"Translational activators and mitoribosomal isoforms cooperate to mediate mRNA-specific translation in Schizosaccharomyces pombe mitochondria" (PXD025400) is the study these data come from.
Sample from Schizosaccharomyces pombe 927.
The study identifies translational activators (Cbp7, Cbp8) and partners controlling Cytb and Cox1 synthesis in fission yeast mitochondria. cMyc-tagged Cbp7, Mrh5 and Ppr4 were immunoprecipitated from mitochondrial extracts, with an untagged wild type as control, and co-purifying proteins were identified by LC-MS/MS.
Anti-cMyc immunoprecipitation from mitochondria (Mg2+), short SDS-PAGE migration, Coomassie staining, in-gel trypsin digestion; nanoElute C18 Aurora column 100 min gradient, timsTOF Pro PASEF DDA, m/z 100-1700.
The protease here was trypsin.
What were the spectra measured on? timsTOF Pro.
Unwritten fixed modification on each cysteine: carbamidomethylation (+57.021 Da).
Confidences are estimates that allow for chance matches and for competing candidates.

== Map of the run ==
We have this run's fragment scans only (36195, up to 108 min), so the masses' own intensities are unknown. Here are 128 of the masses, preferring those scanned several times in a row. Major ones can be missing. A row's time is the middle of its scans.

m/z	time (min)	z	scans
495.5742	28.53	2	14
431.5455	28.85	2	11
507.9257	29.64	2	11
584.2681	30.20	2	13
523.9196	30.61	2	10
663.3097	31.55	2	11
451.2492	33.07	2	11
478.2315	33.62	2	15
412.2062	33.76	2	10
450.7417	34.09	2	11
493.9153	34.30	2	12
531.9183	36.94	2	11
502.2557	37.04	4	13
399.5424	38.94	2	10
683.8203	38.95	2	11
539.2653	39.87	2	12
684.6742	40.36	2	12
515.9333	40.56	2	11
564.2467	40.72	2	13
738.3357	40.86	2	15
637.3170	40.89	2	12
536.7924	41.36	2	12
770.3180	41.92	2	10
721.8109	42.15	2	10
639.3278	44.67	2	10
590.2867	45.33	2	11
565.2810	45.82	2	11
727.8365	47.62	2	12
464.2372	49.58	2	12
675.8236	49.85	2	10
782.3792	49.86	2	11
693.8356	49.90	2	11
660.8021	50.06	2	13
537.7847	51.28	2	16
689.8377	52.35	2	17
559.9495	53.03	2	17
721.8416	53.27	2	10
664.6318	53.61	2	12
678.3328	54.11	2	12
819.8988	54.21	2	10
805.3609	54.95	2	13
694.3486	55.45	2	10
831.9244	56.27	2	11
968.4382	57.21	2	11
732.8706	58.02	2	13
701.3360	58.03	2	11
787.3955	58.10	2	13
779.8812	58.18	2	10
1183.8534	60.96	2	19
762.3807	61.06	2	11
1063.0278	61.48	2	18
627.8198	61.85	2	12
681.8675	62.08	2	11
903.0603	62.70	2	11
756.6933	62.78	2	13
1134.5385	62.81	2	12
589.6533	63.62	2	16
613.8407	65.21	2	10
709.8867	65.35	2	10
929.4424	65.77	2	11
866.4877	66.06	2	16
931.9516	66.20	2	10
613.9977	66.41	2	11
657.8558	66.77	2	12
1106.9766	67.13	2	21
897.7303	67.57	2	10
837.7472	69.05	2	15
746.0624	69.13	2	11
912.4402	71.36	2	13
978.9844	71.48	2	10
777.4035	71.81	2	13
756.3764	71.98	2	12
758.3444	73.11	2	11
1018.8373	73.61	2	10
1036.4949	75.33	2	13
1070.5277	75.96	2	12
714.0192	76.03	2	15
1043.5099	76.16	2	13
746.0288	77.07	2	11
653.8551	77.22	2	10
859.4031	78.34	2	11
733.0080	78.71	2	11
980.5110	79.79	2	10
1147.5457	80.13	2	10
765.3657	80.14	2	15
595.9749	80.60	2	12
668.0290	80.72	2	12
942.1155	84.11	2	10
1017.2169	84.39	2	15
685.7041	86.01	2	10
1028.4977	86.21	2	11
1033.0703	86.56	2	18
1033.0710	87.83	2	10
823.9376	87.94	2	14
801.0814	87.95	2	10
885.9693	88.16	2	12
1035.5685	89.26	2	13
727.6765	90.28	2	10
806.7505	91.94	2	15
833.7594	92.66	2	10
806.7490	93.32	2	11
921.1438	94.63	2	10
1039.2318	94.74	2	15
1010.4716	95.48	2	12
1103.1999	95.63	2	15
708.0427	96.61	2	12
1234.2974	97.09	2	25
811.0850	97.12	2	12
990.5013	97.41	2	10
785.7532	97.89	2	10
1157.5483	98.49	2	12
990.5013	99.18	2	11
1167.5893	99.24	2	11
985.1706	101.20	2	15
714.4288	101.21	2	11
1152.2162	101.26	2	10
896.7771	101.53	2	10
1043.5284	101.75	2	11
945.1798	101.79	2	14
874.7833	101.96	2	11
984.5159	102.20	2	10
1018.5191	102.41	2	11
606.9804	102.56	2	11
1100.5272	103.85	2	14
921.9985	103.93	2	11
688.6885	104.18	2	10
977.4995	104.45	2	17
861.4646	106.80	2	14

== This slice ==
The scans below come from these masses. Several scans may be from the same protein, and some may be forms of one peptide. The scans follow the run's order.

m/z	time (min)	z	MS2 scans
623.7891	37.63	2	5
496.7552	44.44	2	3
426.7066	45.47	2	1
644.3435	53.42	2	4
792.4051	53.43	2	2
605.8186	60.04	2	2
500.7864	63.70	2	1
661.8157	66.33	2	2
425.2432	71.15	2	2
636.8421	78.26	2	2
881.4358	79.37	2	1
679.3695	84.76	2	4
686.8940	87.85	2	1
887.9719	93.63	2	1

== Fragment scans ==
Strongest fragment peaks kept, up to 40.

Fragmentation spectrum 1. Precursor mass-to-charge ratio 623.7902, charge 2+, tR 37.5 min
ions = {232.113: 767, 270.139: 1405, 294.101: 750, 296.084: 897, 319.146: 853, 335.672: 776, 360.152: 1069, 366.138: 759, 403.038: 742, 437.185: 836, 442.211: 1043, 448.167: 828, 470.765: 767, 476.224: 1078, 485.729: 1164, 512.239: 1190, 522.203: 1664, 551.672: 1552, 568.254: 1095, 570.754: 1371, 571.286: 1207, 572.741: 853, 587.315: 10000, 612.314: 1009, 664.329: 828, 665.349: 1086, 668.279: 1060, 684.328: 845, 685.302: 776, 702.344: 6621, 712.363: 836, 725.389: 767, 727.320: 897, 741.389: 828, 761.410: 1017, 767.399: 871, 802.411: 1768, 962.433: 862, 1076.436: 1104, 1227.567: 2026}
Peak annotations: y5+ at 587.32, y6-H2O+ at 684.33, y6-NH3+ at 685.30, y6+ at 702.34
Potential peptides:
#1 GIDCVDPQQSK | 60%
#2 something unlisted | 40%

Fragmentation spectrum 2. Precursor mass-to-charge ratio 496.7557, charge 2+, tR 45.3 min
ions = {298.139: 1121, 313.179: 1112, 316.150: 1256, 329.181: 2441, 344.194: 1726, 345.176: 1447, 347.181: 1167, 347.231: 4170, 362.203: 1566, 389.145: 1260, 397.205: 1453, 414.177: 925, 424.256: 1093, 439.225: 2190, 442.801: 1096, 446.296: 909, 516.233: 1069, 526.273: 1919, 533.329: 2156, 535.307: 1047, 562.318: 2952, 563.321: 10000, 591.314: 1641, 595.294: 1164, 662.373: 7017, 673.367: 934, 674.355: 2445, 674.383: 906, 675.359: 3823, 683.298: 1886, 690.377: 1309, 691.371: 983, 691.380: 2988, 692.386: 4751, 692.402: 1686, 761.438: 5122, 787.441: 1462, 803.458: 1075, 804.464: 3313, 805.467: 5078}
Peak annotations: int VES-H2O at 298.14, int VES at 316.15, y3+ at 347.23, int CVE at 389.15, y4+ at 446.30, y5+ at 533.33, y6+ at 662.37, y7+ at 761.44
Potential peptides:
#1 ACVESVLSK | 99%
Probable second peptide in the scan: SVLQSIQSK/2 at m/z 495.28, with y3+ at 362.20, y5+ at 562.32, y6+ at 690.38, y7+ at 803.46

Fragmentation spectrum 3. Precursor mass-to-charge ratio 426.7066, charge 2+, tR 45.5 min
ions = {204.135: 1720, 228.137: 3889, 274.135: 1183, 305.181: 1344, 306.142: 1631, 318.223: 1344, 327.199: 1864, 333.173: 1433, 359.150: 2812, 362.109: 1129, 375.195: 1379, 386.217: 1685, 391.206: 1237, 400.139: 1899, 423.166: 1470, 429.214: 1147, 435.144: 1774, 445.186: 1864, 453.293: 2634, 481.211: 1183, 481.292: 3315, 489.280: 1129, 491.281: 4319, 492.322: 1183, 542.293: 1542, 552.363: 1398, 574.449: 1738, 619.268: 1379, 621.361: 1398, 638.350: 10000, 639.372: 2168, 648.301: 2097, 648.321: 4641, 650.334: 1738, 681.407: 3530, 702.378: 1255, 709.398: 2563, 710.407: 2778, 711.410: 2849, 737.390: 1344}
Peak annotations: y2+ at 204.14, y3+ at 305.18, b4+ at 435.14, y6+ at 648.32
Potential peptides:
#1 GFDDITGK | 90%

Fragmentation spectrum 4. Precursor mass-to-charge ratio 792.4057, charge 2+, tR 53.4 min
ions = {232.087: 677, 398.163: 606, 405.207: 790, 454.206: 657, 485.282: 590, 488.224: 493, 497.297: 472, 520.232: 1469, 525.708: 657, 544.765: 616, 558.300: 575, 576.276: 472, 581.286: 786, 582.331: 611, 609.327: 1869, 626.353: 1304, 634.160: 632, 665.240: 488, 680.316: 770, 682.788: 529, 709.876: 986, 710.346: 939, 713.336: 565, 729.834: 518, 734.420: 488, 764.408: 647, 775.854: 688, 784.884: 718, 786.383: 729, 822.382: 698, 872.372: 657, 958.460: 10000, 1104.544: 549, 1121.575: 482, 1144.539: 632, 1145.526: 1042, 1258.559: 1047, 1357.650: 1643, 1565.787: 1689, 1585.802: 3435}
Peak annotations: y3+ at 405.21, y4+ at 520.23, b6-NH3+ at 609.33, b6+ at 626.35, y8+ at 958.46, y10+ at 1144.54, y11+ at 1258.56, y12+ at 1357.65
Potential peptides:
#1 LLVNGEPQNVDETR | 90%

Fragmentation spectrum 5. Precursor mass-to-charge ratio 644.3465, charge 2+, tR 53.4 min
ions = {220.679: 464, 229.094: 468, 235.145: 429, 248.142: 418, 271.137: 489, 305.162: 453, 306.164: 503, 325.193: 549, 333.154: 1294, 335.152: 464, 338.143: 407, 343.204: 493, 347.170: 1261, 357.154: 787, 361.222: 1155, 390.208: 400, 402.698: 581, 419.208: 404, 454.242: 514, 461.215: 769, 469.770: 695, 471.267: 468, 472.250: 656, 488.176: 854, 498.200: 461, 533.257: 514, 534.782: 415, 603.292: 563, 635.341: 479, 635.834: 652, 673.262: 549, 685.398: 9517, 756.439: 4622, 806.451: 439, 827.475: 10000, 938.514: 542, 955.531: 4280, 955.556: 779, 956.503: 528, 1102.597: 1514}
Peak annotations: a3+ at 305.16, b3+ at 333.15, y6++ at 343.20, int AFQ at 347.17, y3+ at 361.22, b4+ at 461.22, y4-H2O+ at 471.27, y4-NH3+ at 472.25, b6+ at 603.29, p-H2O++ at 635.34, p-NH3++ at 635.83, y6+ at 685.40, y7+ at 756.44, y8+ at 827.48, y9-NH3+ at 938.51, y9+ at 955.53, y10+ at 1102.60
Potential peptides:
#1 NAFQAAPVQVSR | 99%

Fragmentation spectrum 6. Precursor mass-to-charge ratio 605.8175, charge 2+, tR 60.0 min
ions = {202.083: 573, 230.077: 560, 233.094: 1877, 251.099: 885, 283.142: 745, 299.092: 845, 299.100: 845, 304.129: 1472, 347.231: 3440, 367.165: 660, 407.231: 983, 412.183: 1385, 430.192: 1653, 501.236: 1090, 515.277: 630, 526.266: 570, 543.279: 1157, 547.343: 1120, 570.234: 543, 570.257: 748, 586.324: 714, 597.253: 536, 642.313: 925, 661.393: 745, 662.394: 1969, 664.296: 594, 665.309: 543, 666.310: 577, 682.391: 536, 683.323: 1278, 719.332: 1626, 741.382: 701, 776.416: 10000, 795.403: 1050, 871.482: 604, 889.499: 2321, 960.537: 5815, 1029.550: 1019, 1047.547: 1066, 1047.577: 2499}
Peak annotations: int NS at 202.08, int DN at 230.08, b2-H2O+ at 233.09, b2+ at 251.10, b3-H2O+ at 304.13, y3+ at 347.23, int IDNS at 430.19, y10-H2O++ at 515.28, y5+ at 547.34, y6+ at 661.39, b6+ at 664.30, y7+ at 776.42, y8-H2O+ at 871.48, y8+ at 889.50, y9+ at 960.54, y10-H2O+ at 1029.55, y10+ at 1047.58
Potential peptides:
#1 YSAIDNSLLSK | 99%

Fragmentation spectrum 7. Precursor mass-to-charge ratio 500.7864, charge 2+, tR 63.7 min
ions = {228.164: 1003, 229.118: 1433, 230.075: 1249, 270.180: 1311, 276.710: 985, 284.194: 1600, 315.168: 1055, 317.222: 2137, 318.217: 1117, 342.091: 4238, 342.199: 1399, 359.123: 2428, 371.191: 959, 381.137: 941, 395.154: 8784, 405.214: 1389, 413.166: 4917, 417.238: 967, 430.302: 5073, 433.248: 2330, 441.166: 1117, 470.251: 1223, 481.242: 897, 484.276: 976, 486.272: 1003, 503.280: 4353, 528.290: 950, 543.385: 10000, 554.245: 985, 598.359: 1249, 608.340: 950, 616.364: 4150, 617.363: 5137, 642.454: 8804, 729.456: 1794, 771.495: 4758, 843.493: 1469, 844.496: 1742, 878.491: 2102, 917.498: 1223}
Peak annotations: int EV at 229.12, b2+ at 230.08, int IIG at 284.19, y3+ at 317.22, b3-NH3+ at 342.09, int EVI at 342.20, b3+ at 359.12, y4+ at 430.30, b4-NH3+ at 441.17, y5+ at 543.39, b5-NH3+ at 554.25, y6+ at 642.45, y7+ at 771.50
Potential peptides:
#1 DNEVIIGLK | 99%

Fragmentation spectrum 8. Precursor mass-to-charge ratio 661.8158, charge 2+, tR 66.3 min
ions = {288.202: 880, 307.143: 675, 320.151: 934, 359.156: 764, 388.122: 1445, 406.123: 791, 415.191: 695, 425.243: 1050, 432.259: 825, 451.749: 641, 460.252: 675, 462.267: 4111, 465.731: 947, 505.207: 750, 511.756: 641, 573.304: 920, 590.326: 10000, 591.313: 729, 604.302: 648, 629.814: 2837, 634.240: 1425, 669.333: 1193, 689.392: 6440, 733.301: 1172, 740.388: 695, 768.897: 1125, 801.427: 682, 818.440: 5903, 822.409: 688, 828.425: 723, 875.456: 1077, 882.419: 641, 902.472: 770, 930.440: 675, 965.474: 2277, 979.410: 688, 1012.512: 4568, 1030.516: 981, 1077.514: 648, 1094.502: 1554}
Peak annotations: y2+ at 288.20, y4+ at 462.27, y5-NH3+ at 573.30, y5+ at 590.33, y10++ at 604.30, p-CH4SO++ at 629.81, b5+ at 634.24, y6+ at 689.39, b6+ at 733.30, y7+ at 818.44, y8+ at 965.47, y9-CH4SO+ at 1030.52, y9+ at 1094.50
Potential peptides:
#1 DIEM[Oxidation]EVQSSLR | 99%

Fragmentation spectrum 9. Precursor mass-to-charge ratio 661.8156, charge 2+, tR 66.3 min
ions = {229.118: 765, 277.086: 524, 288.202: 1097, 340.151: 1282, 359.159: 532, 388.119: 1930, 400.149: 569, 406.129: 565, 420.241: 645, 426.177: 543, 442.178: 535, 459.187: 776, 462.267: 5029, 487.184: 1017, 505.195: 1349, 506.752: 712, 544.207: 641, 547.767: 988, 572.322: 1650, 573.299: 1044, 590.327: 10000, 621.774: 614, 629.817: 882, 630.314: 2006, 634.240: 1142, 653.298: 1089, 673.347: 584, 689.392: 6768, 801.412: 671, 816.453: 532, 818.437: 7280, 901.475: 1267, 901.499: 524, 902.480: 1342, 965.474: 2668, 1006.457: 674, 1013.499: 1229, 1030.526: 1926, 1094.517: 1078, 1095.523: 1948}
Same precursor as scan 8 and at about the same time. Shared peaks include scan 8's b5+, y2+, y4+, y5+, y6+, y7+, y8+ and y9+.
Peak annotations: b2+ at 229.12, int EM[Oxidation] at 277.09, y2+ at 288.20, b3-H2O+ at 340.15, int EM[Oxidation]E-H2O at 388.12, int EM[Oxidation]E at 406.13, y4+ at 462.27, b4-H2O+ at 487.18, b4+ at 505.20, y9++ at 547.77, y5-H2O+ at 572.32, y5-NH3+ at 573.30, y5+ at 590.33, p-CH4SO++ at 629.82, b5+ at 634.24, p-NH3++ at 653.30, y6+ at 689.39, y7-NH3+ at 801.41, y7+ at 818.44, y8-CH4SO+ at 901.48, y8-CH4SO+ M+1 at 902.48, y8+ at 965.47, y9+ at 1094.52
Potential peptides:
#1 DIEM[Oxidation]EVQSSLR | 99%

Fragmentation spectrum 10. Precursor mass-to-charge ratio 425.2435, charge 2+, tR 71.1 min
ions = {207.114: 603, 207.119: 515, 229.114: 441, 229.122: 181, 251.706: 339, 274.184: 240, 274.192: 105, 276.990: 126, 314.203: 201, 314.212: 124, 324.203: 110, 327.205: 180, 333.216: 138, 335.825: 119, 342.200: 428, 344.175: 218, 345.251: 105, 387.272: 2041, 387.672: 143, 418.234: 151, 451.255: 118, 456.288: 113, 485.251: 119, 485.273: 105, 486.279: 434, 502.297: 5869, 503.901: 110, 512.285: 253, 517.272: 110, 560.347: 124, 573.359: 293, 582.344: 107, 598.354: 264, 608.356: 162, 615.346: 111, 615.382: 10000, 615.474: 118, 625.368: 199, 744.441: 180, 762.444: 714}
Peak annotations: a2+ at 207.11, y2+ at 274.18, int IDL at 342.20, y3+ at 387.27, y4-NH3+ at 485.27, y4+ at 502.30, y5-NH3+ at 598.35, y5+ at 615.38, y6-H2O+ at 744.44, y6+ at 762.44
Potential peptides:
#1 SFIDLVR | 99%

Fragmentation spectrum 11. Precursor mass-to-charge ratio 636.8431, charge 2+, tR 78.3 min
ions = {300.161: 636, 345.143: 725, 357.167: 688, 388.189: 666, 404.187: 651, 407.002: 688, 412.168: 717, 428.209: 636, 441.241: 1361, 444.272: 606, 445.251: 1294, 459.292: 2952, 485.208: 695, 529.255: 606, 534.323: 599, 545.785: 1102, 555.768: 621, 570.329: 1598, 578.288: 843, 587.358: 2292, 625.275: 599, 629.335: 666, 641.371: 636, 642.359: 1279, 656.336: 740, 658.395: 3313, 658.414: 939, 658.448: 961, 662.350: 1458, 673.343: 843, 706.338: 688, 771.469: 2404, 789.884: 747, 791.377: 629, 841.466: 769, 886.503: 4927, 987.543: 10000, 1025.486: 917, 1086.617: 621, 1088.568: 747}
Peak annotations: y4+ at 459.29, y5-NH3+ at 570.33, y5+ at 587.36, y6-NH3+ at 641.37, y6+ at 658.40, y7+ at 771.47, y8+ at 886.50, y9+ at 987.54, y10+ at 1086.62
Potential peptides:
#1 DAVTDIAQQLAK | 99%

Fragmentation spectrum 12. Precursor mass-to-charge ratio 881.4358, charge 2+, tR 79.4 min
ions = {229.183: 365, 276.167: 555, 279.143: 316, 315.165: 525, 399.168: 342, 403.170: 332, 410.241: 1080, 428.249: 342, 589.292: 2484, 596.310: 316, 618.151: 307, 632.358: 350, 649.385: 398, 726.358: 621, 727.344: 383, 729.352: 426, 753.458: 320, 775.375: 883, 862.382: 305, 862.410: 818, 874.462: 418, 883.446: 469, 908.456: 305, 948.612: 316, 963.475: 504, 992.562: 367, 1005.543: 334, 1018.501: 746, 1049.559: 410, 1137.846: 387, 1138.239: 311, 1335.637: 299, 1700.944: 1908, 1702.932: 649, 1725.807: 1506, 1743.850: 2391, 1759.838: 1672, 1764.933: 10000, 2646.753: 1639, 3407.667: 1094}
Peak annotations: y2+ at 276.17, b3+ at 315.17, b4-H2O+ at 410.24, b4+ at 428.25, y5+ at 589.29, b6-NH3+ at 596.31, b7-H2O+ at 726.36, b7-NH3+ at 727.34, y6+ at 775.38, y7+ at 862.41, b9-NH3+ at 883.45, y9+ at 1018.50
Potential peptides:
#1 QVSLANMGVSWPSETR | 90%

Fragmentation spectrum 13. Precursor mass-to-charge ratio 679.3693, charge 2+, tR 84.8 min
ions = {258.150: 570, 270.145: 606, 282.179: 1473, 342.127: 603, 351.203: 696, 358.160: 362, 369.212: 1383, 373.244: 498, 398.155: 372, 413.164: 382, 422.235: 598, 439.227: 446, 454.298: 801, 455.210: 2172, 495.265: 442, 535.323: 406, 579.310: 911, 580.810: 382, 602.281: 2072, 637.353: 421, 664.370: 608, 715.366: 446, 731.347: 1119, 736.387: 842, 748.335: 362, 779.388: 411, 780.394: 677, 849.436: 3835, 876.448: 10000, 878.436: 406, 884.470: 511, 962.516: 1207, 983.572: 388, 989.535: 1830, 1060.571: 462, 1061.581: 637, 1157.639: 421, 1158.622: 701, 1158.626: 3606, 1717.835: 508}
Peak annotations: y2-NH3+ at 258.15, int LPA at 282.18, int PDE at 342.13, b4-H2O+ at 351.20, int DEL at 358.16, b4+ at 369.21, y3+ at 422.24, int LPDE at 455.21, y8++ at 495.27, y4+ at 535.32, y10++ at 579.31, int PDELF at 602.28, y5+ at 664.37, y6+ at 779.39, y7+ at 876.45, y8+ at 989.54, y9+ at 1060.57, y10+ at 1157.64
Potential peptides:
#1 SLPALPDELFQK | 99%

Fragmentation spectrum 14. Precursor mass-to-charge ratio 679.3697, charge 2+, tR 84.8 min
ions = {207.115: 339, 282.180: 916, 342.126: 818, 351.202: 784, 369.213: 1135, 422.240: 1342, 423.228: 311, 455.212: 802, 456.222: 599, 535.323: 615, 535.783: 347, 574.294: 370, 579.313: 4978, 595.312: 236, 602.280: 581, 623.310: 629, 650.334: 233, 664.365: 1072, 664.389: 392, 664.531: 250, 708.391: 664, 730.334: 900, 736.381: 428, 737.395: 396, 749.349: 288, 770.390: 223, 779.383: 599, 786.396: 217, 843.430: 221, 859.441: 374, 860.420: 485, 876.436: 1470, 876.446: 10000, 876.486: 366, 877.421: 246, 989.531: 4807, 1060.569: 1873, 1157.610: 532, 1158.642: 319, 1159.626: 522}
The same precursor as scan 13 and at about the same time. Shared peaks include that scan's b4+, y3+, y4+, y5+, y7+, y8+, y9+ and y10++.
Peak annotations: int LPA at 282.18, b4-H2O+ at 351.20, b4+ at 369.21, y3+ at 422.24, int LPDE at 455.21, y4+ at 535.32, y10++ at 579.31, int PDELF at 602.28, y5+ at 664.37, y7+ at 876.45, y8+ at 989.53, y9+ at 1060.57, y10+ at 1157.61
Potential peptides:
#1 SLPALPDELFQK | 99%

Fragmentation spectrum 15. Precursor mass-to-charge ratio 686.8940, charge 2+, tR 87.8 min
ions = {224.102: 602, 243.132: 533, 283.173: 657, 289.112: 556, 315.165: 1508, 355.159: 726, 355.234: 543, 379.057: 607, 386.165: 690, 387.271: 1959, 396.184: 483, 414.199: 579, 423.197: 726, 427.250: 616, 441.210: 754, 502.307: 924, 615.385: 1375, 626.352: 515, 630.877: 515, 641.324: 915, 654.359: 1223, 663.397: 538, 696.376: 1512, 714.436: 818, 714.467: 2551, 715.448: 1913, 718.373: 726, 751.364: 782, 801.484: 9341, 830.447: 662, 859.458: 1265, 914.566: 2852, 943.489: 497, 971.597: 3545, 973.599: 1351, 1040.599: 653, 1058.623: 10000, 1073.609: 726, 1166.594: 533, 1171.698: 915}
Peak annotations: b3+ at 315.17, y3+ at 387.27, b5-H2O+ at 441.21, y4+ at 502.31, y5+ at 615.39, b7-H2O+ at 641.32, y7+ at 801.48, y8+ at 914.57, y9+ at 971.60, y10-H2O+ at 1040.60, y10+ at 1058.62, y11+ at 1171.70
Potential peptides:
#1 NSISGLSVIDVLR | 99%

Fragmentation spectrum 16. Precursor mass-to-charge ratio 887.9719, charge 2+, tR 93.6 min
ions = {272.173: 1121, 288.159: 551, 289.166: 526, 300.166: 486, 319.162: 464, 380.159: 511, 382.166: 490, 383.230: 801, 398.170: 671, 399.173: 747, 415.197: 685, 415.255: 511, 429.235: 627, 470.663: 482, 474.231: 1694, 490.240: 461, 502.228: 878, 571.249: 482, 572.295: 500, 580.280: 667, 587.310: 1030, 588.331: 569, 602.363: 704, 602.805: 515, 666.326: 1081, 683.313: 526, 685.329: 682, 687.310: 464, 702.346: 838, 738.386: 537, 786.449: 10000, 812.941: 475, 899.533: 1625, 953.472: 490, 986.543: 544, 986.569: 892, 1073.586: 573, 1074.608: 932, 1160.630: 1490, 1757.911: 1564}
Peak annotations: a2+ at 272.17, y2+ at 289.17, b2+ at 300.17, b3+ at 415.20, int LDSL at 429.24, b4+ at 502.23, y11-NH3++ at 572.30, y5+ at 602.36, b6+ at 702.35, y14++ at 738.39, y7+ at 786.45, y8+ at 899.53, y9+ at 986.57, y10+ at 1073.59, y11+ at 1160.63
Potential peptides:
#1 WLDSLSSSLPSSLLNR | 99%

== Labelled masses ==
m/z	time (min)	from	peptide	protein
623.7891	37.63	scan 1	GIDCVDPQQSK (uncertain)	efr3, if the peptide is right
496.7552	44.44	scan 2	ACVESVLSK	SPAC343.13
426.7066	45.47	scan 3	GFDDITGK	SPAC343.13
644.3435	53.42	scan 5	NAFQAAPVQVSR	SPBC1271.14
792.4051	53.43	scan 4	LLVNGEPQNVDETR	SPBC1271.14
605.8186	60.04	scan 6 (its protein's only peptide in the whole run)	YSAIDNSLLSK	SPAC22A12.10 (rests on one peptide)
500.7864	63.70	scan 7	DNEVIIGLK	efr3
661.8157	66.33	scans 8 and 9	DIEM[Oxidation]EVQSSLR	SPAC343.13
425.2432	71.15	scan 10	SFIDLVR	efr3
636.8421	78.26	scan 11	DAVTDIAQQLAK	SPBC1271.14
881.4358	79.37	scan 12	QVSLANMGVSWPSETR	SPAC343.13
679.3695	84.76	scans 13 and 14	SLPALPDELFQK	SPAC343.13
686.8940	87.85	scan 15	NSISGLSVIDVLR	efr3
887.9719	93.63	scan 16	WLDSLSSSLPSSLLNR	efr3

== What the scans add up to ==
- Scans 2, 3, 8, 9, 12, 13 and 14: 5 peptides of Glutamyl-tRNA(Gln) amidotransferase subunit B, mitochondrial (SPAC343.13, Q9UT77). These scans cover residues 266-289, 326-337, 470-478 and 513-523 of its 526 residues.
- Scans 4, 5 and 11: 3 peptides of Arginine biosynthesis bifunctional protein ArgJ, mitochondrial (SPBC1271.14, O94346). These scans cover residues 73-84, 294-305 and 389-402 of its 445 residues.
- Scans 7, 10, 15 and 16: 4 peptides of Protein efr3 (efr3, O59817). These scans cover residues 66-74, 210-216, 345-357 and 613-628 of its 798 residues. Scan 1 may belong here too.